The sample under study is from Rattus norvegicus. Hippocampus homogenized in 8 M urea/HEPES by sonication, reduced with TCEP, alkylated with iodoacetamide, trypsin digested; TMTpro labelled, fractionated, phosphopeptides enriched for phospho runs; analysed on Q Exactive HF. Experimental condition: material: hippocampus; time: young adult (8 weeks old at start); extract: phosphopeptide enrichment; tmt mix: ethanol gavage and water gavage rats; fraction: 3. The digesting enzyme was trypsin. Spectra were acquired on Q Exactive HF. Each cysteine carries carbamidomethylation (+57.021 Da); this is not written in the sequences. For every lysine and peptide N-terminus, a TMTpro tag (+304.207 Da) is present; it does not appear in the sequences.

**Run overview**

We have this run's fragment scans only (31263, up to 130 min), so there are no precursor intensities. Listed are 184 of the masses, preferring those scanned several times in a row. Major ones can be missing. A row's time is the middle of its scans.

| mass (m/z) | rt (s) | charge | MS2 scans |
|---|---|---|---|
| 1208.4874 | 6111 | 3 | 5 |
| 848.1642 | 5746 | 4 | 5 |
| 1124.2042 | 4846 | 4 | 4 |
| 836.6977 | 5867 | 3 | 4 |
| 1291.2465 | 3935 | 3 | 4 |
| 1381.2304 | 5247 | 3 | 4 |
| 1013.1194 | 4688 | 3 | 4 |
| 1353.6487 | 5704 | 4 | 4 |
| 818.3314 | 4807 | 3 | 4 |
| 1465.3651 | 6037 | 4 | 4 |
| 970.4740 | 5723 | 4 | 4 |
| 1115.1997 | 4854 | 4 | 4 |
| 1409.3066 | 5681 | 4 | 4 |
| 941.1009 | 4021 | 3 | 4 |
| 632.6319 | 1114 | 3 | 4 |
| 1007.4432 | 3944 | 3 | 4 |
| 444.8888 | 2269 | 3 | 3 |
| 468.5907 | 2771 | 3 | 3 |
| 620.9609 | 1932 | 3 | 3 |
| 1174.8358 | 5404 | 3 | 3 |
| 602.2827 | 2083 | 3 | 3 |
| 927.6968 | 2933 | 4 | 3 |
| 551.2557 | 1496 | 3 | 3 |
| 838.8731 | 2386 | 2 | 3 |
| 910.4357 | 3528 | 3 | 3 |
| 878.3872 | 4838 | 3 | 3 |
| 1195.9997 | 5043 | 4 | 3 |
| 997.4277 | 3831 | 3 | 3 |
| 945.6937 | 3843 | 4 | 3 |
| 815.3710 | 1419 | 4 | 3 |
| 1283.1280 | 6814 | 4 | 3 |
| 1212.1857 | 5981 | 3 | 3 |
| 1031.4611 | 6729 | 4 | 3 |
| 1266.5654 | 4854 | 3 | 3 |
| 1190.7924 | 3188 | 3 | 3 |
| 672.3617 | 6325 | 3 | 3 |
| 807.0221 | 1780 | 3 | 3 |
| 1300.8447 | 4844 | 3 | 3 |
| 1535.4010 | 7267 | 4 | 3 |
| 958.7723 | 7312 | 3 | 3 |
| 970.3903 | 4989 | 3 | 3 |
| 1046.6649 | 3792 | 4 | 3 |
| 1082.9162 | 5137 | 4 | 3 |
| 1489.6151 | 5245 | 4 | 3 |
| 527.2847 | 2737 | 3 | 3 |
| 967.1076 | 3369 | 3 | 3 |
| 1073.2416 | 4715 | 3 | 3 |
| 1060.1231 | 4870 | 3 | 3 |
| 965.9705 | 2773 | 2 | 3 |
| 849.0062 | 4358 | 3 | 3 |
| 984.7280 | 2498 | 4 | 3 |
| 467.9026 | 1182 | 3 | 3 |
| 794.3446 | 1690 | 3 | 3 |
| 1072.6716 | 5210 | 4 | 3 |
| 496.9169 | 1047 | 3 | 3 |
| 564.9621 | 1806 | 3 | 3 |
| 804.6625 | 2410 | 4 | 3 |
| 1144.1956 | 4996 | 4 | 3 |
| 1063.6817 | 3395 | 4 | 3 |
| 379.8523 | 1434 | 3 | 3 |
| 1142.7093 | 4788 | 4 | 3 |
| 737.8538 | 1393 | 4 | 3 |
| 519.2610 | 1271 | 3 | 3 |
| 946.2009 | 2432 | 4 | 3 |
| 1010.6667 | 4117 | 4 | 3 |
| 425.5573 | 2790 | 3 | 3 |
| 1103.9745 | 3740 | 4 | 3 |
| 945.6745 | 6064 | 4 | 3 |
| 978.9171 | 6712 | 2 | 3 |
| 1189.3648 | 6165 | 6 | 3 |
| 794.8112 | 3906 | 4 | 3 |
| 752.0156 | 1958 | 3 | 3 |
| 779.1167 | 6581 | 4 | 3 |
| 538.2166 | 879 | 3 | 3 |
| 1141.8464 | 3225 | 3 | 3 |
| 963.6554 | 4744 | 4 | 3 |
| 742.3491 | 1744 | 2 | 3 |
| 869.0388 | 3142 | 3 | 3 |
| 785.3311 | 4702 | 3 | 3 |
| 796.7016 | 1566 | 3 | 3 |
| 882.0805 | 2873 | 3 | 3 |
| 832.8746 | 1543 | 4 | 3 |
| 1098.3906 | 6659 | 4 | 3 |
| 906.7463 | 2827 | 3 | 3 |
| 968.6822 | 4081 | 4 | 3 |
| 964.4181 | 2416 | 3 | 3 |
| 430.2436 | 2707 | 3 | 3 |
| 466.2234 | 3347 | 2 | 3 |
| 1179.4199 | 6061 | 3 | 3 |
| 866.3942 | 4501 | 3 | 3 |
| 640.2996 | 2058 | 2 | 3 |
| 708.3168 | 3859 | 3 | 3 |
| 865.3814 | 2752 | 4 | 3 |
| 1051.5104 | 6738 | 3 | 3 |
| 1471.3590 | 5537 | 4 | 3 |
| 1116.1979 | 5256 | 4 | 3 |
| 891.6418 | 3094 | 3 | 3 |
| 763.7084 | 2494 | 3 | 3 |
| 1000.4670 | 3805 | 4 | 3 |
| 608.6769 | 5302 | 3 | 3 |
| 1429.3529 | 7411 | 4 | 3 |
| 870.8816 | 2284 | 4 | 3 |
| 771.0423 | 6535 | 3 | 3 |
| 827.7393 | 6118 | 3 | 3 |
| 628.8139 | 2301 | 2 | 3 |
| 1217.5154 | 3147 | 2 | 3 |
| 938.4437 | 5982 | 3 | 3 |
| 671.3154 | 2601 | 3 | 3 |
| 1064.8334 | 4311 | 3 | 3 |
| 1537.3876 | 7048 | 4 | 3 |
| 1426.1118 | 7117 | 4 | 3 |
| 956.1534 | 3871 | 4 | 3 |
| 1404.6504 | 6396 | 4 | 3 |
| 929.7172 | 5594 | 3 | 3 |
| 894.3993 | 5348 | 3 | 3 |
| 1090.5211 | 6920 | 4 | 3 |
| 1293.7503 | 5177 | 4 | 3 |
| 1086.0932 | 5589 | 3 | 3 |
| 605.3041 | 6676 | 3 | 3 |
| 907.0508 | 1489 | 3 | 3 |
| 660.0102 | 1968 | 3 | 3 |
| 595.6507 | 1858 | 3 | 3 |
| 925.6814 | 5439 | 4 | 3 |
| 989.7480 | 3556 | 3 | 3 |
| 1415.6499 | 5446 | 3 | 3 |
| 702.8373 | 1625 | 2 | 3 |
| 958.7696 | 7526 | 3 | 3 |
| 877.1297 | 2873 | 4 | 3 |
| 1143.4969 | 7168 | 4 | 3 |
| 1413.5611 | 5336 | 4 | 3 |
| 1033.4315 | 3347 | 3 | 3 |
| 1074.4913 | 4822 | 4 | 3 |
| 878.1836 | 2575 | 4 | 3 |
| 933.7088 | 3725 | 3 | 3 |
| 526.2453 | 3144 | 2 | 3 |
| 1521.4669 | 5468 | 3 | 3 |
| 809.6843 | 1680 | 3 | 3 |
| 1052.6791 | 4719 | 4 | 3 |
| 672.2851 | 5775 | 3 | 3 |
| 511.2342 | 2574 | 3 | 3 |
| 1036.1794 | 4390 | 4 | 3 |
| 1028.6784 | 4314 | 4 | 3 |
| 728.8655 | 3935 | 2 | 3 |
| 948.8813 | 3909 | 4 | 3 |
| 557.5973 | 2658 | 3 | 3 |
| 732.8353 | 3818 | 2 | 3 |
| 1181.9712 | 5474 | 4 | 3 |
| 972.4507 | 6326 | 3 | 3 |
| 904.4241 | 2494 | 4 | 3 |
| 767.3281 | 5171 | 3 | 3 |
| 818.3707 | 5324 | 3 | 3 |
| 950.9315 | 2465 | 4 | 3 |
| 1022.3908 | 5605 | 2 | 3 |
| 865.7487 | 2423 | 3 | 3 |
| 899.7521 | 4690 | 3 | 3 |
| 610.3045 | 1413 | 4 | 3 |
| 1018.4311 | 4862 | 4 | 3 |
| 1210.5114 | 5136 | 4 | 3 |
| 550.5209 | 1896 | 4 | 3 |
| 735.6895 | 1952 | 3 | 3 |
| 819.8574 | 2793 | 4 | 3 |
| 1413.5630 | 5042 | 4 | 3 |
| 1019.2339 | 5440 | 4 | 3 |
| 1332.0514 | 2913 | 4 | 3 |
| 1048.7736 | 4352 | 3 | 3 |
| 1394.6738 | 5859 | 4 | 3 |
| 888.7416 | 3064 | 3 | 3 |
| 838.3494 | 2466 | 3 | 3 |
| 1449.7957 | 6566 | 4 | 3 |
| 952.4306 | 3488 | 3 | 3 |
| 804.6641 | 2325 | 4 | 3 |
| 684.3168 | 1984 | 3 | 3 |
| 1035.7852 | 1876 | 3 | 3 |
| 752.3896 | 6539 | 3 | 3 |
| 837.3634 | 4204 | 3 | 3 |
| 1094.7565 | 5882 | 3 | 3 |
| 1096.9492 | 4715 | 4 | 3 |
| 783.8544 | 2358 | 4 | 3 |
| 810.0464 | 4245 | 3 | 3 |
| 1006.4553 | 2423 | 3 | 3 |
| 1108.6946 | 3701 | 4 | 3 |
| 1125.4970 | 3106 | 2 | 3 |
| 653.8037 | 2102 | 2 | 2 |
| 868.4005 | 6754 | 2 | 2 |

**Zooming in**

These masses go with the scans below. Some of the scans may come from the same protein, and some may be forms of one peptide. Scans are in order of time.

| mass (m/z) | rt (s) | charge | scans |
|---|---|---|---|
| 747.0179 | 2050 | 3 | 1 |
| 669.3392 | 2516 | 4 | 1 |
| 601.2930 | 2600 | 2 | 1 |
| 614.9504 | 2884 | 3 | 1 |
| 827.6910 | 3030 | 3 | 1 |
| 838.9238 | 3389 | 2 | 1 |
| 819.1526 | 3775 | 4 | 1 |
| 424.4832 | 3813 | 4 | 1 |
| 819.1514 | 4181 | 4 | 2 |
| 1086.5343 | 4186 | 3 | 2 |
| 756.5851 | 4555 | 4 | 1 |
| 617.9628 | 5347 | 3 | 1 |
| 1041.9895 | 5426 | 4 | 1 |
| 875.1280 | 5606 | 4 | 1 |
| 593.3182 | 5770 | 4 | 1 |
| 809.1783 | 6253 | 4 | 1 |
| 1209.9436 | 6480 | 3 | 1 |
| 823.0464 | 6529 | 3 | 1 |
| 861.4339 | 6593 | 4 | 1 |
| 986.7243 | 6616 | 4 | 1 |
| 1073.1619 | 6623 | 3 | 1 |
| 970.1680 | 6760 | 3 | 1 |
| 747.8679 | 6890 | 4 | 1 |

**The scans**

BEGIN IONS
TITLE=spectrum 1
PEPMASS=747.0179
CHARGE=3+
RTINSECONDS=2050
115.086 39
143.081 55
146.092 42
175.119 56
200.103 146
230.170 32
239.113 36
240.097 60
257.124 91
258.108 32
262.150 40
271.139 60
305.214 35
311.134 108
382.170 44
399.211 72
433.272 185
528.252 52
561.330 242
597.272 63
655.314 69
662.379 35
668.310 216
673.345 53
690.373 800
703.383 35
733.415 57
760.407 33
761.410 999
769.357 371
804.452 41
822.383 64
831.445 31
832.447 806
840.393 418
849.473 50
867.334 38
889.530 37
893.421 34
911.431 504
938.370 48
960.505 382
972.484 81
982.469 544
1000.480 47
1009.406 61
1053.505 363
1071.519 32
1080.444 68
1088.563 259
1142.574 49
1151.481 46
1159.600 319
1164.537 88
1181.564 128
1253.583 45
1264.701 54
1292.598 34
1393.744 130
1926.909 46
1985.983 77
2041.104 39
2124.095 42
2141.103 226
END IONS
What each peak is: int(AA-CO) at 115.09, int(AA) at 143.08, y(1) at 175.12, int(AQ) at 200.10, int(QE-H2O) at 240.10, int(QQ) at 257.12, int(QE) at 258.11, y(2) at 262.15, int(AAQ) at 271.14, cleaved tag at 305.21, y(3) at 399.21, b(1) at 433.27, y(4) at 528.25, b(2) at 561.33, y(5)-H3PO4 at 597.27, y(13)-H3PO4^2+ at 655.31, a(3) at 662.38, y(6)-H3PO4 at 668.31, b(3)-NH3 at 673.35, b(3) at 690.37, a(4) at 733.42, b(4) at 761.41, y(7)-H3PO4 at 769.36, a(5) at 804.45, b(5) at 832.45, y(8)-H3PO4 at 840.39, y(7) at 867.33, y(9)-H3PO4 at 911.43, y(8) at 938.37, b(6) at 960.51, y(10)-H3PO4 at 982.47, y(9) at 1009.41, y(11)-H3PO4 at 1053.51, y(10) at 1080.44, b(7) at 1088.56, b(8)-NH3 at 1142.57, y(11) at 1151.48, b(8) at 1159.60, y(12)-H3PO4 at 1181.56
Match: QQEAAQQAAAATAS[Phospho]EHSR
Probability correct: 0.99
Source protein: Sodium channel protein type 1 subunit alpha (Scn1a, P04774)

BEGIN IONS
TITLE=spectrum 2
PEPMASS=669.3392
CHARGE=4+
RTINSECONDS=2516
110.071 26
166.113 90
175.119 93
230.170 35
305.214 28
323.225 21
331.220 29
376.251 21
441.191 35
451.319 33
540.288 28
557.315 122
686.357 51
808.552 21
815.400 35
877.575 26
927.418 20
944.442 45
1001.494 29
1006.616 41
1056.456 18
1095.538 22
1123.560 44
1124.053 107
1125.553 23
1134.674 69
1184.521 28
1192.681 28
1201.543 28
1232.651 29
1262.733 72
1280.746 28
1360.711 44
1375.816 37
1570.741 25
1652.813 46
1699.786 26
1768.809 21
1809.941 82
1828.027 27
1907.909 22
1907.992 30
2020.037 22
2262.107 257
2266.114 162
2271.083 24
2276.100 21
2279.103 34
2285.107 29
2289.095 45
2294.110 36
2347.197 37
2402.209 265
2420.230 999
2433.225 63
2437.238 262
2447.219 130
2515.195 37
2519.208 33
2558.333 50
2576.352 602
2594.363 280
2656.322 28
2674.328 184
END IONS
What each peak is: y(2)^2+ at 166.11, y(1) at 175.12, cleaved tag at 305.21, y(2) at 331.22, b(1) at 376.25, y(4)-NH3 at 540.29, y(4) at 557.32, y(5) at 686.36, b(2) at 808.55, y(6) at 815.40, b(3)-H3PO4 at 877.58, y(7)-NH3 at 927.42, y(7) at 944.44, b(4)-H3PO4 at 1006.62, y(8)-NH3 at 1056.46, b(5)-H3PO4 at 1134.67, y(9)-NH3 at 1184.52, y(9) at 1201.54, b(5) at 1232.65, b(6)-H3PO4 at 1262.73, b(6) at 1360.71, b(7)-H3PO4 at 1375.82, y(12) at 1570.74, y(13) at 1699.79, y(14)-H3PO4 at 1768.81, b(12)-H3PO4 at 2020.04, p at 2674.33
Match: AKS[Phospho]EQQLQEEEEPERR
Probability correct: 0.99
Source protein: RalA-binding protein 1 (Ralbp1, A0A9K3Y7X7)

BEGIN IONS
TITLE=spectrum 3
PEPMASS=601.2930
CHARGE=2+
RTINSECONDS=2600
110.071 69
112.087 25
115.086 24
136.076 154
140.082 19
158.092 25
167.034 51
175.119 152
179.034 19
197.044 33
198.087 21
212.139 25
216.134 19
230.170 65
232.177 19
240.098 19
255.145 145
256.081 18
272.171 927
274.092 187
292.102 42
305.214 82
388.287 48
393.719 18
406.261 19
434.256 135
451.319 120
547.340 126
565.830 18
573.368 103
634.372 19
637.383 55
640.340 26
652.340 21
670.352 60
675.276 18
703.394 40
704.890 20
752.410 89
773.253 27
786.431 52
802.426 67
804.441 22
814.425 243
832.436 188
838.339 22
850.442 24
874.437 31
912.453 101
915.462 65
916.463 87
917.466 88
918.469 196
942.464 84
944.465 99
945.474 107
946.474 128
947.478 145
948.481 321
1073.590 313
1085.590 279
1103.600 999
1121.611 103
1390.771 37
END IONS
What each peak is: imm(R-NH3) at 112.09, y(1)-NH3 at 158.09, y(1) at 175.12, y(2)-NH3 at 255.15, y(2) at 272.17, cleaved tag at 305.21, a(1) at 406.26, b(1) at 434.26, b(2) at 547.34, b(3) at 634.37, y(6)-H3PO4 at 670.35, b(4)-H3PO4 at 703.39, b(5)-H3PO4 at 832.44
Match: ELSS[Phospho]EPR
Probability correct: 0.85
Source protein: Microtubule-associated protein 1A (Map1a, P34926)

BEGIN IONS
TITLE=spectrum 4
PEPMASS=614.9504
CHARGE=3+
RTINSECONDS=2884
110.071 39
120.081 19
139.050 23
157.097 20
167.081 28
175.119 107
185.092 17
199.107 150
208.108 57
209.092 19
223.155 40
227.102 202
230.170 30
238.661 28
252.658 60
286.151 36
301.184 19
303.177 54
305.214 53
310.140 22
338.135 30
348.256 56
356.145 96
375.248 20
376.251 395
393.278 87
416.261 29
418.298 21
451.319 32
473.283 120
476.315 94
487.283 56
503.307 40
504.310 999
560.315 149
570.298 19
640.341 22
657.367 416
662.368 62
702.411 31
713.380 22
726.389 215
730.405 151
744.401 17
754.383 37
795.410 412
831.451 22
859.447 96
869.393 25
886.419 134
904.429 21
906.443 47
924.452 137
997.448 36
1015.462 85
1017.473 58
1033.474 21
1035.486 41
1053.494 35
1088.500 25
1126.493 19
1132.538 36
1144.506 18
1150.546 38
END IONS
What each peak is: int(PS-CO) at 157.10, int(PS-H2O) at 167.08, y(1) at 175.12, int(PS) at 185.09, int(PE-CO) at 199.11, int(PE-H2O) at 209.09, int(PE) at 227.10, y(2)-NH3 at 286.15, y(2) at 303.18, cleaved tag at 305.21, int(PEE-H2O) at 338.14, a(1) at 348.26, int(PEE) at 356.15, b(1) at 376.25, y(3) at 416.26, y(4) at 473.28, a(2) at 476.32, b(2)-NH3 at 487.28, b(2) at 504.31, y(5) at 560.32, y(6)-NH3 at 640.34, y(6) at 657.37, a(4) at 702.41, b(4)-NH3 at 713.38, y(7)-H3PO4 at 726.39, b(4) at 730.41, a(5) at 831.45, b(5) at 859.45, y(8)-H3PO4 at 886.42, y(9)-H3PO4 at 1015.46, b(7)-H3PO4 at 1088.50, y(10)-H3PO4 at 1144.51
Match: AQPEECS[Phospho]PSGLQR
Probability correct: 0.99
Source protein: Voltage-gated inwardly rectifying potassium channel KCNH7 (Kcnh7, O54852)

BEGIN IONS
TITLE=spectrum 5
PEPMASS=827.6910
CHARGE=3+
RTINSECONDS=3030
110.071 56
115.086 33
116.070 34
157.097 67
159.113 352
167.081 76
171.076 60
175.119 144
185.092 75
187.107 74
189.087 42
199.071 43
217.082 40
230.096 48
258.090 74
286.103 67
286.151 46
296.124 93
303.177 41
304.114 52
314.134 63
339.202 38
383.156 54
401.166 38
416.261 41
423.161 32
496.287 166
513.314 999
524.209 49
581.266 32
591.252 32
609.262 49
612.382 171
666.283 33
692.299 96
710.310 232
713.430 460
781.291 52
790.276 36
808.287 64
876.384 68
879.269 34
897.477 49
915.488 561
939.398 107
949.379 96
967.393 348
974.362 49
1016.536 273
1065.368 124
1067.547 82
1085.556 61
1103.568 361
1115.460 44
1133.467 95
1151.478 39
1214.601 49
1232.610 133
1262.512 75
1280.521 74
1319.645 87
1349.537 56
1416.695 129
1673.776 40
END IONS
What each peak is: no assignments
Match: unassigned

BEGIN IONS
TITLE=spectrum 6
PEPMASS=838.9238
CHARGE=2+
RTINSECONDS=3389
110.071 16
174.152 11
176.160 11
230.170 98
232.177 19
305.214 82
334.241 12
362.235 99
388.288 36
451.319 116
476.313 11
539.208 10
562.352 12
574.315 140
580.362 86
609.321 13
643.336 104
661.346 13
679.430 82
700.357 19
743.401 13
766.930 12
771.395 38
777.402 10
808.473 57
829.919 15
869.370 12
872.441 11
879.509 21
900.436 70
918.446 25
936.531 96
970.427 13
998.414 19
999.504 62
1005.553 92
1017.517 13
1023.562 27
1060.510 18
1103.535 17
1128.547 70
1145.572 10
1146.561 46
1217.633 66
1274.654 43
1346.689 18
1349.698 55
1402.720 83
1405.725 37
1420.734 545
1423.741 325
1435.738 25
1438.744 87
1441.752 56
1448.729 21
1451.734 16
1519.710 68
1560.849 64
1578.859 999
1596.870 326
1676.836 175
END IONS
What each peak is: cleaved tag at 305.21, a(1) at 334.24, b(1) at 362.24, y(1) at 451.32, y(2)-H2O at 562.35, b(3) at 574.32, y(2) at 580.36, y(9)-H3PO4^2+ at 609.32, b(4)-H3PO4 at 643.34, y(3) at 679.43, b(5)-H3PO4 at 700.36, b(6)-H3PO4 at 771.40, y(4) at 808.47, p-H2O^2+ at 829.92, b(6) at 869.37, y(5) at 879.51, b(7)-H3PO4 at 900.44, y(6) at 936.53, b(7) at 998.41, b(8)-H3PO4 at 999.50, y(7)-H3PO4 at 1005.55, y(7) at 1103.54, b(9)-H3PO4 at 1128.55, y(9)-H3PO4 at 1217.63, p at 1676.84
Match: GPDS[Phospho]GAEVEK
Probability correct: 0.99
Source protein: Microtubule-associated protein 1A (Map1a, P34926)

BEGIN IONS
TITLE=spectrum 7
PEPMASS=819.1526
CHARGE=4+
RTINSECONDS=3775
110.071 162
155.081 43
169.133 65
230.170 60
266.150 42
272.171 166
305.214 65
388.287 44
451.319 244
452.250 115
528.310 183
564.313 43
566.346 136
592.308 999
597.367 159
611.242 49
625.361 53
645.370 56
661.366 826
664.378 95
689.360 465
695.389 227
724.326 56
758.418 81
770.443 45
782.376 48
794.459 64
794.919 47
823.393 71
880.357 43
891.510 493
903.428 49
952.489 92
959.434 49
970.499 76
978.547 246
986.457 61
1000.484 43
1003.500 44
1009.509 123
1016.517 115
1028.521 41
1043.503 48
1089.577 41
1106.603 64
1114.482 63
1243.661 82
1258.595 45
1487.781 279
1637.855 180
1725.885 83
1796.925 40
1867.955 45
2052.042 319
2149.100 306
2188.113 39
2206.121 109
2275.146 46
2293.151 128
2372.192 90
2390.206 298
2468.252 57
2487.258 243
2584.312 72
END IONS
What each peak is: imm(H) at 110.07, int(GP) at 155.08, cleaved tag at 305.21, y(1) at 451.32, b(1) at 452.25, y(2) at 566.35, b(3)-H3PO4 at 592.31, b(4)-H3PO4 at 689.36, y(3) at 695.39, y(4) at 794.46, y(11)^2+ at 794.92, y(5) at 891.51, b(23)^3+ at 903.43, b(7)-H3PO4 at 970.50, y(6) at 978.55, y(7)-NH3 at 1089.58, y(7) at 1106.60, y(8) at 1243.66, y(10) at 1487.78, y(12) at 1725.89, y(13) at 1796.93, y(14) at 1867.96, y(16) at 2052.04, y(17) at 2149.10, y(18)-H2O at 2188.11, y(18) at 2206.12, y(19)-H2O at 2275.15, y(19) at 2293.15, y(20)-H2O at 2372.19, y(20) at 2390.21, y(21) at 2487.26, y(22) at 2584.31
Match: M[Oxidation]AS[Phospho]PPPSGPPSAAHTPFHQSPVEDK
Probability correct: 0.98
Source protein: Microtubule-associated protein 1A (Map1a, P34926)

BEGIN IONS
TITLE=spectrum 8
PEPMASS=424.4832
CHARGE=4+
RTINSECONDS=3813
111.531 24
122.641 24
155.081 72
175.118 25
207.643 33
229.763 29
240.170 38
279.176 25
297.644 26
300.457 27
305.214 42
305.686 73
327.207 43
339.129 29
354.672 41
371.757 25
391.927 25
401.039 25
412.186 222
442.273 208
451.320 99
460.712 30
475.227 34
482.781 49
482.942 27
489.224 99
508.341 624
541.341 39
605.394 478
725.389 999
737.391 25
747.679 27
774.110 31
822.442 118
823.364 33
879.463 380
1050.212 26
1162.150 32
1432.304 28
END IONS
What each peak is: int(PG) at 155.08, cleaved tag at 305.21, b(3)-H3PO4^2+ at 305.69, b(3)^2+ at 354.67, b(4)^2+ at 412.19, b(1) at 442.27, y(1) at 451.32, b(5)^2+ at 460.71, b(6)^2+ at 489.22, y(2) at 508.34, b(2) at 541.34, y(3) at 605.39, b(4)-H3PO4 at 725.39, b(5)-H3PO4 at 822.44, b(4) at 823.36, b(6)-H3PO4 at 879.46
Match: HVS[Phospho]DPGLPGK
Probability correct: 0.99
Source protein: Voltage-gated inwardly rectifying potassium channel KCNH7 (Kcnh7, O54852)

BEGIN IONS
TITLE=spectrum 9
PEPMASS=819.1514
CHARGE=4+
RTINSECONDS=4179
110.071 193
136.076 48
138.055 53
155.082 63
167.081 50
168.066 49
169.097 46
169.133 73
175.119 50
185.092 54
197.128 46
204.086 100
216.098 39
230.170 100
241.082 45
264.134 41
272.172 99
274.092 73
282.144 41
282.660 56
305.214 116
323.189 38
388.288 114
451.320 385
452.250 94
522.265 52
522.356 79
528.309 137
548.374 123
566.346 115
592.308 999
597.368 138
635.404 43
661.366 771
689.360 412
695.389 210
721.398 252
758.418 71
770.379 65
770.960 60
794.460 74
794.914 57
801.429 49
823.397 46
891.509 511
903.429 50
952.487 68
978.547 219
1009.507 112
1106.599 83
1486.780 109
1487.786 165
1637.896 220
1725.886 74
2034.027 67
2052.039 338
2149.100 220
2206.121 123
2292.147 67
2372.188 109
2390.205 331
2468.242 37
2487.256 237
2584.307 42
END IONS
Same precursor as scan 7, but 7 min later. Shared peaks include scan 7's y(11)^2+, y(12), y(16), y(17), y(18), y(20), y(21) and y(22).
What each peak is: imm(H) at 110.07, int(GP) at 155.08, int(PS-H2O) at 167.08, int(PV-CO) at 169.13, int(PS) at 185.09, int(PV) at 197.13, int(QS) at 216.10, int(PPS-H2O) at 264.13, int(PPS) at 282.14, cleaved tag at 305.21, y(1) at 451.32, b(1) at 452.25, y(2) at 566.35, b(3)-H3PO4 at 592.31, b(4)-H3PO4 at 689.36, y(3) at 695.39, y(4) at 794.46, y(11)^2+ at 794.91, y(5) at 891.51, b(23)^3+ at 903.43, y(6) at 978.55, y(7) at 1106.60, y(10) at 1487.79, y(12) at 1725.89, y(16)-H2O at 2034.03, y(16) at 2052.04, y(17) at 2149.10, y(18) at 2206.12, y(20)-H2O at 2372.19, y(20) at 2390.21, y(21) at 2487.26, y(22) at 2584.31
Match: M[Oxidation]AS[Phospho]PPPSGPPSAAHTPFHQSPVEDK
Probability correct: 0.98
Source protein: Microtubule-associated protein 1A (Map1a, P34926)

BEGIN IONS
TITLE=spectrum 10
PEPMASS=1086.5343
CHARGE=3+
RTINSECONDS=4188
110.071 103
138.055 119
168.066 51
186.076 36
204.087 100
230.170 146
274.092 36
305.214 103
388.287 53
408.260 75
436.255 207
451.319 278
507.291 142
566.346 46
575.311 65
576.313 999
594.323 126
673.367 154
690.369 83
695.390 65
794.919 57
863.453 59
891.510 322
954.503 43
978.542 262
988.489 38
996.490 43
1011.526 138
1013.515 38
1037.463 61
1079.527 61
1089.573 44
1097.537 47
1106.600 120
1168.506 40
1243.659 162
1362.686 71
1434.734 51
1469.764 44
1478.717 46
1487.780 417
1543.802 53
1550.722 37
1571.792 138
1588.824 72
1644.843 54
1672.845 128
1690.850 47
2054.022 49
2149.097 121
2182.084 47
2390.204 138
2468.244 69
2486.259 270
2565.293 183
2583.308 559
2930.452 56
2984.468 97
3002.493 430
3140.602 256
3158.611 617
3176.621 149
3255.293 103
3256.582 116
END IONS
Compared with scan 9, this peptide measures about 16.00 Da lighter. Shared peaks include that scan's y(3), y(5), y(6), y(7), y(10), y(11)^2+, y(17) and y(20). Moved by the same mass: that scan's b(1) to 436.26.
What each peak is: imm(H) at 110.07, cleaved tag at 305.21, a(1) at 408.26, b(1) at 436.26, y(1) at 451.32, b(2) at 507.29, y(2) at 566.35, b(3)-H3PO4 at 576.31, b(4)-H3PO4 at 673.37, y(3) at 695.39, y(11)^2+ at 794.92, y(12)^2+ at 863.45, y(5) at 891.51, b(7)-H3PO4 at 954.50, y(6) at 978.54, b(8)-H3PO4 at 1011.53, y(7)-NH3 at 1089.57, y(7) at 1106.60, y(8) at 1243.66, y(24)-H3PO4^2+ at 1362.69, b(13)-H3PO4 at 1434.73, y(10)-H2O at 1469.76, y(10) at 1487.78, b(14)-H3PO4 at 1571.79, y(11) at 1588.82, b(15)-H3PO4 at 1672.85, b(18)-H3PO4 at 2054.02, y(17) at 2149.10, b(19)-H3PO4 at 2182.08, y(20) at 2390.20
Match: MAS[Phospho]PPPSGPPSAAHTPFHQSPVEDK
Probability correct: 0.55
Competing matches: MASPPPS[Phospho]GPPSAAHTPFHQSPVEDK (prob. 0.35)
Source protein: Microtubule-associated protein 1A (Map1a, P34926)

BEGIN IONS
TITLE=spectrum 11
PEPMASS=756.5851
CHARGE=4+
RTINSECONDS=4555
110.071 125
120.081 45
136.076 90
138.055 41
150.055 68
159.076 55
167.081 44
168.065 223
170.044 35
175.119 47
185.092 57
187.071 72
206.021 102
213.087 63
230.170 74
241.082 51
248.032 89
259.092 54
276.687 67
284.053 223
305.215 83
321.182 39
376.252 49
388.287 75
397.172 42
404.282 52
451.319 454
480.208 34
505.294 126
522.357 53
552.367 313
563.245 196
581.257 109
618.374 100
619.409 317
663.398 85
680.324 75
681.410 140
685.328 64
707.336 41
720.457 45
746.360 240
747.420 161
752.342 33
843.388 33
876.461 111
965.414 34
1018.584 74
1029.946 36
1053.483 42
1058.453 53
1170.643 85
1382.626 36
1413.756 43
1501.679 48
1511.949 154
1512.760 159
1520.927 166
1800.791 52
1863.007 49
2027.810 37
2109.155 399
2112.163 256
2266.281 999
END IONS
What each peak is: imm(H) at 110.07, y(2)^2+ at 276.69, cleaved tag at 305.22, b(1) at 376.25, y(1) at 451.32, b(2) at 505.29, y(2) at 552.37, b(3) at 618.37, y(3)-H2O at 663.40, y(3) at 681.41, b(4) at 747.42, b(12)-H3PO4^2+ at 843.39, b(5) at 876.46, b(14)-H3PO4^2+ at 965.41, b(15)-H3PO4^2+ at 1029.95, b(16)-H3PO4^2+ at 1058.45, b(9) at 1382.63, b(10)-H2O at 1501.68, b(13)-H3PO4 at 1800.79, b(14) at 2027.81
Match: AELEEM[Oxidation]EETHPS[Phospho]DEEGEETK
Probability correct: 0.80
Competing matches: AELEEM[Oxidation]EET[Phospho]HPSDEEGEETK (prob. 0.15)
Source protein: Microtubule-associated protein 1A (Map1a, P34926)

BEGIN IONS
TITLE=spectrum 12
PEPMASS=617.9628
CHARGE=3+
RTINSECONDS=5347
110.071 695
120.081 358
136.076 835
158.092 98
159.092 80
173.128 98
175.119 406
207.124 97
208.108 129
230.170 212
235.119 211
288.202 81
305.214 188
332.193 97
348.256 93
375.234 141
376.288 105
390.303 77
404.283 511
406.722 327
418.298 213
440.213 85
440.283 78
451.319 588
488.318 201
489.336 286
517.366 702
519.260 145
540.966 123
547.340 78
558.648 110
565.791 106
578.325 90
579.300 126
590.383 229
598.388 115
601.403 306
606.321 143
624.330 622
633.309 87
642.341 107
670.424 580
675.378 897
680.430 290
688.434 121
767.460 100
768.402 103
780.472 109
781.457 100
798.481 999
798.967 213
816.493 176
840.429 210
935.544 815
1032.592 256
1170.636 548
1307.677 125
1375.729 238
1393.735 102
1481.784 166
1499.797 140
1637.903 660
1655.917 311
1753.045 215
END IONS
What each peak is: imm(H) at 110.07, imm(Y) at 136.08, y(1)-NH3 at 158.09, y(1) at 175.12, y(2) at 288.20, cleaved tag at 305.21, y(3) at 375.23, a(1) at 440.28, y(4) at 488.32, y(9)^2+ at 565.79, y(5) at 601.40, b(3)-H3PO4 at 624.33, y(6)-H3PO4 at 670.42, y(6) at 768.40, y(7)-H3PO4 at 798.48, y(8)-H3PO4 at 935.54, y(9)-H3PO4 at 1032.59
Match: YSS[Phospho]PHQS[Phospho]LLSIR
Probability correct: 0.80
Competing matches: YS[Phospho]SPHQS[Phospho]LLSIR (prob. 0.20)
Source protein: Sodium channel protein type 1 subunit alpha (Scn1a, P04774)

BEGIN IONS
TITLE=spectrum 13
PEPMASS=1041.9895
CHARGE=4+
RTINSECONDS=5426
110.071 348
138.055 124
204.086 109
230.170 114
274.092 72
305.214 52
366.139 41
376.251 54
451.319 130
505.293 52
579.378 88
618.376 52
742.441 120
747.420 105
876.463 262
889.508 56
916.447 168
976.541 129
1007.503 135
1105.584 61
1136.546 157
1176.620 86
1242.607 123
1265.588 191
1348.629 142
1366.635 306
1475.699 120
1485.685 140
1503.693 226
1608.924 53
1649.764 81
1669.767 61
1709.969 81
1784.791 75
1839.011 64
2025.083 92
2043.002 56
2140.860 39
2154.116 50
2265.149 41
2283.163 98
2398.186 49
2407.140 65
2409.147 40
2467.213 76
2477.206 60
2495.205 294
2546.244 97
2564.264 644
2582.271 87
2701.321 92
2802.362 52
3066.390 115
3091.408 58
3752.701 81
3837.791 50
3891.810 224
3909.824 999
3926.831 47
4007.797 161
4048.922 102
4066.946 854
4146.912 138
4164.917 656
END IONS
What each peak is: imm(H) at 110.07, cleaved tag at 305.21, b(1) at 376.25, y(1) at 451.32, b(2) at 505.29, y(2) at 579.38, b(3) at 618.38, y(3) at 742.44, b(4) at 747.42, b(5) at 876.46, y(4) at 889.51, y(5) at 976.54, b(6) at 1007.50, y(6) at 1105.58, b(7) at 1136.55, y(7) at 1176.62, b(8) at 1265.59, b(9)-H2O at 1348.63, b(9) at 1366.64, a(10) at 1475.70, b(10)-H2O at 1485.69, b(10) at 1503.69, y(8) at 1608.92, b(12)-H3PO4 at 1669.77, y(9) at 1709.97, b(13)-H3PO4 at 1784.79, y(10) at 1839.01, y(12) at 2025.08, b(15) at 2140.86, y(13) at 2154.12, y(14)-H2O at 2265.15, y(14) at 2283.16, y(15) at 2398.19, y(16)-H3PO4 at 2467.21, y(17)-H3PO4 at 2564.26, y(18)-H3PO4 at 2701.32, y(19)-H3PO4 at 2802.36, b(22)-H3PO4 at 3091.41, p at 4164.92
Match: AELEEMEETHPS[Phospho]DEEGEETKAESFYQK
Probability correct: 0.99
Source protein: Microtubule-associated protein 1A (Map1a, P34926)

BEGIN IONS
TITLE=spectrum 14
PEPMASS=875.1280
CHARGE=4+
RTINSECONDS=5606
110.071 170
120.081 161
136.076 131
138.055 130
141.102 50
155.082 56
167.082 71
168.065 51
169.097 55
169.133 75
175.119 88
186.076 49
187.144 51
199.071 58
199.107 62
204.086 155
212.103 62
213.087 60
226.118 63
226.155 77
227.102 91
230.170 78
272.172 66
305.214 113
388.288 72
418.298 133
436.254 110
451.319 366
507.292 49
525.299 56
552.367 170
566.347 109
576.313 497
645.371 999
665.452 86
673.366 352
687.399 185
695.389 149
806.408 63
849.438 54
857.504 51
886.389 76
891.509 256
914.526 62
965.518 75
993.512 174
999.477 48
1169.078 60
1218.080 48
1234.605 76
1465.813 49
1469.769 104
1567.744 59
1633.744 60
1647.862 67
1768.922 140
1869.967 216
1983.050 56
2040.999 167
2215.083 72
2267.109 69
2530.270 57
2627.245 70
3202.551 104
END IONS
What each peak is: imm(H) at 110.07, imm(F) at 120.08, cleaved tag at 305.21, b(1) at 436.25, y(1) at 451.32, b(2) at 507.29, y(2) at 566.35, b(3)-H3PO4 at 576.31, b(4)-H3PO4 at 673.37, y(3) at 695.39, y(5) at 891.51, y(10)-H3PO4 at 1469.77, y(10) at 1567.74
Match: MAS[Phospho]PPPSGPPS[Phospho]AAHT[Phospho]PFHQS[Phospho]PVEDK
Probability correct: 0.40
Competing matches: MAS[Phospho]PPPS[Phospho]GPPSAAHT[Phospho]PFHQS[Phospho]PVEDK (prob. 0.35); MAS[Phospho]PPPS[Phospho]GPPS[Phospho]AAHTPFHQS[Phospho]PVEDK (prob. 0.10)
Source protein: Microtubule-associated protein 1A (Map1a, P34926)

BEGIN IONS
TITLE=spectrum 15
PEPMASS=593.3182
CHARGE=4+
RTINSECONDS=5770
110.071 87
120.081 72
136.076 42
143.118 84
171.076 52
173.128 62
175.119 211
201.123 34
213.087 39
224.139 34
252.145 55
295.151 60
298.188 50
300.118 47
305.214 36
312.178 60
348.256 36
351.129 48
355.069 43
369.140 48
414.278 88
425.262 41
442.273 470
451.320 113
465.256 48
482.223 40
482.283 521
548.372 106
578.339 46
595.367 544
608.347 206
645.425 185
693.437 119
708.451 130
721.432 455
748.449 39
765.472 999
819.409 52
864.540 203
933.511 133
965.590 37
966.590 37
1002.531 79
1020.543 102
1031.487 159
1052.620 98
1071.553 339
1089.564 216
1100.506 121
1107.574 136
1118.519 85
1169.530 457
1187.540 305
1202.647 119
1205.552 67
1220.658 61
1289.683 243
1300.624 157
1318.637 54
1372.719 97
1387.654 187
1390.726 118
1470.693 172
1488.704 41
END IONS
What each peak is: imm(H) at 110.07, int(SL-CO) at 173.13, y(1) at 175.12, int(SL) at 201.12, int(PD) at 213.09, y(2)-NH3 at 295.15, y(5)^2+ at 298.19, int(PDS) at 300.12, cleaved tag at 305.21, y(2) at 312.18, a(1) at 414.28, y(3) at 425.26, b(1) at 442.27, y(4)-NH3 at 465.26, y(4) at 482.28, y(5)-NH3 at 578.34, y(5) at 595.37, b(3)-H3PO4 at 608.35, y(6) at 708.45, b(4)-H3PO4 at 721.43, y(7)-NH3 at 748.45, y(7) at 765.47, b(4) at 819.41, y(8) at 864.54, b(6)-H3PO4 at 933.51, y(9) at 965.59, y(9) isotope at 966.59, b(7)-H3PO4 at 1020.54, b(6) at 1031.49, y(10) at 1052.62, b(18)-H2O^2+ at 1089.56, b(7)-H2O at 1100.51, b(8)-H3PO4 at 1107.57, b(7) at 1118.52, b(8)-H2O at 1187.54, b(8) at 1205.55, b(9)-H3PO4 at 1220.66, b(9)-H2O at 1300.62, b(9) at 1318.64, b(10)-H2O at 1387.65, b(11)-H2O at 1488.70
Match: HPS[Phospho]LPDSSLSTVGILGLHR
Probability correct: 0.99
Source protein: Voltage-gated inwardly rectifying potassium channel KCNH7 (Kcnh7, O54852)

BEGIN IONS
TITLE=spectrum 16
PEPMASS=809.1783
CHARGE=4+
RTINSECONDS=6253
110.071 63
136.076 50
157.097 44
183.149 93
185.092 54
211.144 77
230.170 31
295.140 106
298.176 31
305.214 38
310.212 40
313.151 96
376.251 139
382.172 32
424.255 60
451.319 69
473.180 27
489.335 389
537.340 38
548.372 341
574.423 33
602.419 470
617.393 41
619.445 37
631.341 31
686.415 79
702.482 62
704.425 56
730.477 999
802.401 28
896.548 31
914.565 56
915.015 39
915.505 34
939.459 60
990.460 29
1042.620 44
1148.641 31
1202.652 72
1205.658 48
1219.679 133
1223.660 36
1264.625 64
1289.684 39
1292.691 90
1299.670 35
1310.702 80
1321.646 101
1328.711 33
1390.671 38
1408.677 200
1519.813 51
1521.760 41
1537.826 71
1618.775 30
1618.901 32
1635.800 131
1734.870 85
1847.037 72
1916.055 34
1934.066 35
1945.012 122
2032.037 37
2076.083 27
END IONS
What each peak is: imm(H) at 110.07, int(PS-CO) at 157.10, int(PL-CO) at 183.15, int(PS) at 185.09, int(PL) at 211.14, int(QPS-H2O) at 295.14, int(SPL) at 298.18, cleaved tag at 305.21, int(PLV) at 310.21, int(QPS) at 313.15, b(1) at 376.25, int(PLVN) at 424.26, y(1) at 451.32, int(PSQC) at 473.18, b(2) at 489.34, int(PLVNI) at 537.34, y(2) at 548.37, a(3) at 574.42, b(3) at 602.42, y(3)-H3PO4 at 617.39, a(4) at 702.48, y(4)-H3PO4 at 704.43, b(4) at 730.48, y(4) at 802.40, b(6)-H2O at 896.55, b(6) at 914.57, y(5) at 939.46, b(7) at 1042.62, b(8) at 1202.65, y(9)-H3PO4 at 1223.66, y(8) at 1264.63, b(9) at 1289.68, y(10)-H3PO4 at 1310.70, y(9) at 1321.65, y(10)-H2O at 1390.67, y(10) at 1408.68, y(11) at 1521.76, y(12)-H3PO4 at 1537.83, y(12)-NH3 at 1618.78, y(12) at 1635.80, y(13) at 1734.87, y(15)-H3PO4 at 1847.04, y(16)-H3PO4 at 1934.07, y(15) at 1945.01, y(16) at 2032.04
Match: ALIQPSQCSPLVNISGPLDHSS[Phospho]PK
Probability correct: 0.95
Source protein: Voltage-gated inwardly rectifying potassium channel KCNH7 (Kcnh7, O54852)

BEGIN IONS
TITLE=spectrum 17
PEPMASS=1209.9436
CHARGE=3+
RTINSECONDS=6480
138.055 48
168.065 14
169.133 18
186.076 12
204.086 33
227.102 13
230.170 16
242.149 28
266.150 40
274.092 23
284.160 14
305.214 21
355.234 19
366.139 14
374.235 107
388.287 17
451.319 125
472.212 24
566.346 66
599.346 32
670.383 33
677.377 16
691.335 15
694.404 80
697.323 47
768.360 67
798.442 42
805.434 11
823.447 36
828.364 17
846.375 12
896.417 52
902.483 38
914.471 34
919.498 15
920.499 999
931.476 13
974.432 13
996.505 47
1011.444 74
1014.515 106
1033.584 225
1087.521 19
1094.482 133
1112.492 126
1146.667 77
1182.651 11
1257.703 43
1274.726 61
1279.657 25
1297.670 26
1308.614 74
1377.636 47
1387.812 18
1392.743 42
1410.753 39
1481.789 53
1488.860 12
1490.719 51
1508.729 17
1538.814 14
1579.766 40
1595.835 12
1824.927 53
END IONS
What each peak is: int(PE) at 227.10, int(IQ) at 242.15, int(PVS-H2O) at 266.15, int(PVS) at 284.16, cleaved tag at 305.21, int(IQL) at 355.23, y(1) at 451.32, b(1) at 472.21, y(2) at 566.35, b(3)-H3PO4 at 599.35, b(4)-H3PO4 at 670.38, y(3)-NH3 at 677.38, y(3) at 694.40, b(3) at 697.32, b(4) at 768.36, b(5)-H3PO4 at 798.44, y(4)-H2O at 805.43, y(4) at 823.45, b(5) at 896.42, y(5)-H2O at 902.48, y(5) at 920.50, b(6) at 1011.44, b(7)-H3PO4 at 1014.52, y(6) at 1033.58, b(7)-H2O at 1094.48, b(7) at 1112.49, y(7) at 1146.67, y(8)-NH3 at 1257.70, y(8) at 1274.73, b(10)-H3PO4 at 1297.67, b(9) at 1308.61, b(10)-H2O at 1377.64, y(9) at 1387.81, b(11)-H3PO4 at 1410.75, b(12)-H3PO4 at 1481.79, y(10) at 1488.86, b(11)-H2O at 1490.72, b(11) at 1508.73, b(13)-H3PO4 at 1538.81, b(12) at 1579.77, b(14)-H3PO4 at 1595.84, b(16)-H3PO4 at 1824.93
Match: S[Phospho]PQAQDTPVSIAGGQTGCTIQLLPEQDK
Probability correct: 0.99
Source protein: a variant or close relative of Microtubule-associated protein 1A (Map1a, P34926)

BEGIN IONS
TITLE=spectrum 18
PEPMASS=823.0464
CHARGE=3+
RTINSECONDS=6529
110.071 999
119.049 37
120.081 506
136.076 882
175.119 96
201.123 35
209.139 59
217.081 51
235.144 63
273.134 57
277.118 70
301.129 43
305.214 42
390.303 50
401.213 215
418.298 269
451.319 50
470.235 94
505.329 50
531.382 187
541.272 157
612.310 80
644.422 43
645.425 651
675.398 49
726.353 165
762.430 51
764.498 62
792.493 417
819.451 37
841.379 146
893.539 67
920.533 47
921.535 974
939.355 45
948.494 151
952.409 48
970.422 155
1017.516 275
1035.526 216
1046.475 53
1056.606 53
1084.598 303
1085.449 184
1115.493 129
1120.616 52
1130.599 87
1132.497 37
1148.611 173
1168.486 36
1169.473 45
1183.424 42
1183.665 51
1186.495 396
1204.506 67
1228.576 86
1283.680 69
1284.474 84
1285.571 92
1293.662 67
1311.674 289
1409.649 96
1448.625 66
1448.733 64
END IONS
What each peak is: imm(F) at 120.08, imm(Y) at 136.08, y(1) at 175.12, int(VT) at 201.12, int(TD) at 217.08, int(FE) at 277.12, cleaved tag at 305.21, a(1) at 390.30, y(3) at 401.21, b(1) at 418.30, y(4)-H3PO4 at 470.24, b(2) at 531.38, y(5)-H3PO4 at 541.27, y(6)-H3PO4 at 612.31, b(3) at 645.43, y(7)-H3PO4 at 726.35, a(4) at 764.50, b(4) at 792.49, y(8)-H3PO4 at 841.38, a(5) at 893.54, b(5) at 921.54, y(8) at 939.36, y(9)-H3PO4 at 970.42, a(6) at 1056.61, b(6) at 1084.60, y(10)-H3PO4 at 1085.45, y(10) at 1183.42, b(7) at 1183.67, y(11)-H3PO4 at 1186.50, y(11) at 1284.47, y(12)-H3PO4 at 1285.57, y(13)-H3PO4 at 1448.63
Match: IINFEYVTDEDNAAS[Phospho]PER
Probability correct: 0.99
Source protein: Voltage-gated inwardly rectifying potassium channel KCNH7 (Kcnh7, O54852)

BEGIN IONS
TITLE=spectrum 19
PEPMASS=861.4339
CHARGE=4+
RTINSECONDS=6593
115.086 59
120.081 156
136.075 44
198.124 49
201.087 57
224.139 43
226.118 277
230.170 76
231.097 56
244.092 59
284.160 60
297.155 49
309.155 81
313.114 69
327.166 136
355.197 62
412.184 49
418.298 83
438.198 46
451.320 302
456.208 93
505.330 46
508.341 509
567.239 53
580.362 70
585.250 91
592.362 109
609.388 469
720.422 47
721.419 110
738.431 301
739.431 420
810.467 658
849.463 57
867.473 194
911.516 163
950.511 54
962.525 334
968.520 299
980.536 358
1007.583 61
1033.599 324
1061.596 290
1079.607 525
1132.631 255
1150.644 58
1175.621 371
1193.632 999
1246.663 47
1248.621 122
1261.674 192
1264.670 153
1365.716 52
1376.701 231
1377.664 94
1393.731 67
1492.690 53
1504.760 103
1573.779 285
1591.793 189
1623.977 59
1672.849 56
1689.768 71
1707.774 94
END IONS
What each peak is: imm(F) at 120.08, int(PQ-CO) at 198.12, int(AE) at 201.09, int(PQ) at 226.12, int(TE) at 231.10, int(DQ) at 244.09, int(APQ) at 297.16, int(PQT-H2O) at 309.16, int(PQT) at 327.17, b(1) at 418.30, y(1) at 451.32, int(PQTE) at 456.21, b(2) at 505.33, y(2) at 508.34, int(PQTEE) at 585.25, b(3) at 592.36, y(3) at 609.39, y(4)-H2O at 720.42, b(4)-H2O at 721.42, y(4) at 738.43, b(4) at 739.43, b(5) at 810.47, y(5)-H2O at 849.46, y(5) at 867.47, b(6) at 911.52, y(6)-H2O at 950.51, y(6) at 968.52, b(7)-H3PO4 at 980.54, b(8)-H3PO4 at 1079.61, b(9)-H3PO4 at 1150.64, y(8)-H2O at 1175.62, y(8) at 1193.63, y(9)-H2O at 1246.66, b(9) at 1248.62, y(9) at 1264.67, y(10) at 1365.72, b(10) at 1377.66, b(11) at 1492.69, b(13)-H2O at 1689.77, b(13) at 1707.77
Match: LSSFATS[Phospho]VAEDQSVASLTAPQTEETGK
Probability correct: 0.98
Source protein: Microtubule-associated protein 1A (Map1a, P34926)

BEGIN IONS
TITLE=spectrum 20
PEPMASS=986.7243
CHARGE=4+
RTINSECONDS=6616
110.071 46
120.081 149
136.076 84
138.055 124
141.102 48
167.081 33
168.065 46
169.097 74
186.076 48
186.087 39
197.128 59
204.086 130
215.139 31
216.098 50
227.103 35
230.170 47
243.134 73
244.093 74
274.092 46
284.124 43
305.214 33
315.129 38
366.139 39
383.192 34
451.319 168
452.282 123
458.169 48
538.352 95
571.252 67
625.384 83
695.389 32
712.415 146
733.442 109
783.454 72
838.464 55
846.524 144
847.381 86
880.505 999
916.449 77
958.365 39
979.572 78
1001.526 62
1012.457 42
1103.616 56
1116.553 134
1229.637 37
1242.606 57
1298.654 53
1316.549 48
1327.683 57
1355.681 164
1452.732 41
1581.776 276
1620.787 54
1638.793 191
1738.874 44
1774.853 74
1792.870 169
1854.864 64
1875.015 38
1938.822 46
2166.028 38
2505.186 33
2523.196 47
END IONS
What each peak is: imm(F) at 120.08, imm(Y) at 136.08, int(PA-CO) at 141.10, int(PA) at 169.10, int(VP) at 197.13, int(SQ) at 216.10, int(PE) at 227.10, int(GPE) at 284.12, cleaved tag at 305.21, y(1) at 451.32, b(1) at 452.28, y(2) at 538.35, y(3) at 625.38, y(4)-NH3 at 695.39, y(4) at 712.42, y(5) at 783.45, b(5) at 838.46, y(6) at 880.51, y(7) at 979.57, b(6) at 1001.53, b(7) at 1116.55, b(8) at 1229.64, b(9)-H3PO4 at 1298.65, b(10)-H3PO4 at 1355.68, b(11)-H3PO4 at 1452.73, b(12)-H3PO4 at 1581.78, b(13)-H3PO4 at 1638.79, b(15)-H3PO4 at 1792.87, b(18)-H3PO4 at 2166.03, b(22)-H3PO4 at 2523.20
Match: FPTSTYDLS[Phospho]GPEGPGPFEASQAADSAVPASSSK
Probability correct: 0.99
Source protein: Microtubule-associated protein 1A (Map1a, P34926)

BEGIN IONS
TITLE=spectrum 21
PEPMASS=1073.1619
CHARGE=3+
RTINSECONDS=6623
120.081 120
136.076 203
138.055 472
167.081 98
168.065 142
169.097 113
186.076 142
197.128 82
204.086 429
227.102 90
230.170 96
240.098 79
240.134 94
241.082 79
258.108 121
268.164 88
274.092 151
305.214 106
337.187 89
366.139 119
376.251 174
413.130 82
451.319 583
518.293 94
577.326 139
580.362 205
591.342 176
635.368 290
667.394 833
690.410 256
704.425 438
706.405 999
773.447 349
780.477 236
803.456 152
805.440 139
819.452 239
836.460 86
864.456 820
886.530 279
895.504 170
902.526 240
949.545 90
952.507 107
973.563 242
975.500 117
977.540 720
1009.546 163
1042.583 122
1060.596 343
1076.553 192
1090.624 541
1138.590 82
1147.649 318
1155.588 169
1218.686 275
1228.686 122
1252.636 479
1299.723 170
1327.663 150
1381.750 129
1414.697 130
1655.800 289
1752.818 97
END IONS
What each peak is: imm(Y) at 136.08, cleaved tag at 305.21, b(1) at 376.25, y(1) at 451.32, y(2) at 580.36, b(4) at 591.34, y(3) at 667.39, b(5) at 704.43, y(4) at 780.48, a(6) at 836.46, b(6) at 864.46, y(5) at 895.50, a(7) at 949.55, b(7) at 977.54, y(6) at 1009.55, b(8) at 1090.62, y(7) at 1138.59, b(9) at 1147.65, b(10) at 1218.69, b(11) at 1381.75
Match: ATGGLCLLGAYADS[Phospho]DDDENDISEK
Probability correct: 0.95
Source protein: Formin-binding protein 4 (Fnbp4, A6HN70)

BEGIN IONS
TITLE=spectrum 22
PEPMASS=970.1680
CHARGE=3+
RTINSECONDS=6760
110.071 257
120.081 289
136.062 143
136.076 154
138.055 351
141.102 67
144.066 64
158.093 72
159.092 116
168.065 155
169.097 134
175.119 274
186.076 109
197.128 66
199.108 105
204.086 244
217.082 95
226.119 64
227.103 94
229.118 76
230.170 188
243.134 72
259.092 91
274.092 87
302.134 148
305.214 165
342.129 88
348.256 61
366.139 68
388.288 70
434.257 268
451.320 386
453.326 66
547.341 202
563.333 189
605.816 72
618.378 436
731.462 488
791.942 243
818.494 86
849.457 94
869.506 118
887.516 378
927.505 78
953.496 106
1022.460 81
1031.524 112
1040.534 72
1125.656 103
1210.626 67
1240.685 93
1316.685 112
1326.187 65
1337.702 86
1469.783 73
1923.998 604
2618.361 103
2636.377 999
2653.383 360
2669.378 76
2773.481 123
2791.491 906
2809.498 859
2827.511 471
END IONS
What each peak is: imm(F) at 120.08, y(1)-NH3 at 158.09, y(1) at 175.12, int(PE-CO) at 199.11, int(PE) at 227.10, int(DL) at 229.12, int(EL) at 243.13, int(EE) at 259.09, cleaved tag at 305.21, int(PED) at 342.13, b(1) at 434.26, b(2) at 547.34, y(6)^2+ at 563.33, b(3) at 618.38, b(4) at 731.46, y(10)^2+ at 791.94, b(5) at 818.49, y(11)^2+ at 849.46, b(6)-H3PO4 at 887.52, y(13)-H2O^2+ at 953.50, y(15)-H3PO4^2+ at 1040.53, y(6) at 1125.66, y(7) at 1240.69, y(9) at 1469.78, y(13) at 1924.00, b(18)-H3PO4 at 2636.38
Match: ELALSS[Phospho]PEDLTQDFEELKR
Probability correct: 0.99
Source protein: Microtubule-associated protein 1A (Map1a, P34926)

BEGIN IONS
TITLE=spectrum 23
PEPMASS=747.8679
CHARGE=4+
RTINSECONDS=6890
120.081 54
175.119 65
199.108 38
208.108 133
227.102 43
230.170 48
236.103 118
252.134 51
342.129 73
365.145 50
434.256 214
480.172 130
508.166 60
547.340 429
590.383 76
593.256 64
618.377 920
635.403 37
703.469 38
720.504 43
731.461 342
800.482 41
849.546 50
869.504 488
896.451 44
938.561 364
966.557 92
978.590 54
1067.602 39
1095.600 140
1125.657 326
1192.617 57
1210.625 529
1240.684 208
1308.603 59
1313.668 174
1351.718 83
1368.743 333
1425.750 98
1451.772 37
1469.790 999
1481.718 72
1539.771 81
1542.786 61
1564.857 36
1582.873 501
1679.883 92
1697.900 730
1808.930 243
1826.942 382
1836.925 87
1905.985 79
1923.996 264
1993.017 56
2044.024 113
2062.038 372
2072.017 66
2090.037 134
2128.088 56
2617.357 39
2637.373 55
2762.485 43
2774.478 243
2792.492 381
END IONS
Against scan 22, this peptide measures about 79.96 Da heavier. Recurring here: scan 22's b(2), b(3), b(4), y(1), y(6), y(7), y(9) and y(13).
What each peak is: imm(F) at 120.08, y(1) at 175.12, int(PE-CO) at 199.11, int(PE) at 227.10, int(PED) at 342.13, b(1) at 434.26, b(2) at 547.34, a(3) at 590.38, b(3) at 618.38, a(4) at 703.47, y(3) at 720.50, b(4) at 731.46, b(5)-H3PO4 at 800.48, y(4) at 849.55, y(5) at 978.59, y(6) at 1125.66, y(7) at 1240.68, b(9)-H3PO4 at 1308.60, y(8)-NH3 at 1351.72, y(8) at 1368.74, y(9)-H2O at 1451.77, y(9) at 1469.79, y(10)-H2O at 1564.86, y(10) at 1582.87, y(11)-H2O at 1679.88, y(11) at 1697.90, y(12)-H2O at 1808.93, y(12) at 1826.94, y(13)-H2O at 1905.99, y(13) at 1924.00, y(14)-H3PO4 at 1993.02
Match: ELALS[Phospho]S[Phospho]PEDLTQDFEELKR
Probability correct: 0.99
Source protein: Microtubule-associated protein 1A (Map1a, P34926)

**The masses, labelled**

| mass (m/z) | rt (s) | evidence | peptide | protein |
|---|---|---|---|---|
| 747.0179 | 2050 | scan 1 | QQEAAQQAAAATAS[Phospho]EHSR | Scn1a |
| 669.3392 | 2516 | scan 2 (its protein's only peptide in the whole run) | AKS[Phospho]EQQLQEEEEPERR | Ralbp1 (rests on one peptide) |
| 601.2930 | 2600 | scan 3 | ELSS[Phospho]EPR | Map1a |
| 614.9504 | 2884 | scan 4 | AQPEECS[Phospho]PSGLQR | Kcnh7 |
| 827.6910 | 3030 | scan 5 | no label | - |
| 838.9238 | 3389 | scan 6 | GPDS[Phospho]GAEVEK | Map1a |
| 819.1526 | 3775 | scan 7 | M[Oxidation]AS[Phospho]PPPSGPPSAAHTPFHQSPVEDK | Map1a |
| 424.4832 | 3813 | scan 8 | HVS[Phospho]DPGLPGK | Kcnh7 |
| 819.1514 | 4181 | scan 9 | M[Oxidation]AS[Phospho]PPPSGPPSAAHTPFHQSPVEDK | Map1a |
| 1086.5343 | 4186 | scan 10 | MAS[Phospho]PPPSGPPSAAHTPFHQSPVEDK (site uncertain) | Map1a |
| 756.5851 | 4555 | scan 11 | AELEEM[Oxidation]EETHPS[Phospho]DEEGEETK (site uncertain) | Map1a |
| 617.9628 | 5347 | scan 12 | YSS[Phospho]PHQS[Phospho]LLSIR (site uncertain) | Scn1a |
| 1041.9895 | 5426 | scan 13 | AELEEMEETHPS[Phospho]DEEGEETKAESFYQK | Map1a |
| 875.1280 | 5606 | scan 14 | MAS[Phospho]PPPSGPPS[Phospho]AAHT[Phospho]PFHQS[Phospho]PVEDK (site uncertain) | Map1a |
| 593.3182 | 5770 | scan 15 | HPS[Phospho]LPDSSLSTVGILGLHR | Kcnh7 |
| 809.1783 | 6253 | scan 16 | ALIQPSQCSPLVNISGPLDHSS[Phospho]PK | Kcnh7 |
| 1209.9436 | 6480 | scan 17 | S[Phospho]PQAQDTPVSIAGGQTGCTIQLLPEQDK | a variant or close relative of Map1a |
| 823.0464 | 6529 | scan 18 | IINFEYVTDEDNAAS[Phospho]PER | Kcnh7 |
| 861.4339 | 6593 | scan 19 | LSSFATS[Phospho]VAEDQSVASLTAPQTEETGK | Map1a |
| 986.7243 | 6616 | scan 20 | FPTSTYDLS[Phospho]GPEGPGPFEASQAADSAVPASSSK | Map1a |
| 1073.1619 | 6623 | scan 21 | ATGGLCLLGAYADS[Phospho]DDDENDISEK | Fnbp4 |
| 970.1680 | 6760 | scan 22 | ELALSS[Phospho]PEDLTQDFEELKR | Map1a |
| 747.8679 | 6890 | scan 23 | ELALS[Phospho]S[Phospho]PEDLTQDFEELKR | Map1a |

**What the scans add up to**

- Scans 1 and 12: 2 peptides of Sodium channel protein type 1 subunit alpha (Scn1a, P04774). These scans cover residues 454-471 and 549-560 of its 2009 residues.
- Scans 3, 6, 7, 9, 10, 11, 13, 14, 17, 19, 20, 22 and 23: 9 peptides of Microtubule-associated protein 1A (Map1a, P34926) or of its close relatives.
- Scans 4, 8, 15, 16 and 18: 5 peptides of Voltage-gated inwardly rectifying potassium channel KCNH7 (Kcnh7, O54852). These scans cover residues 126-143, 218-241, 1001-1013 and 1167-1195 of its 1195 residues.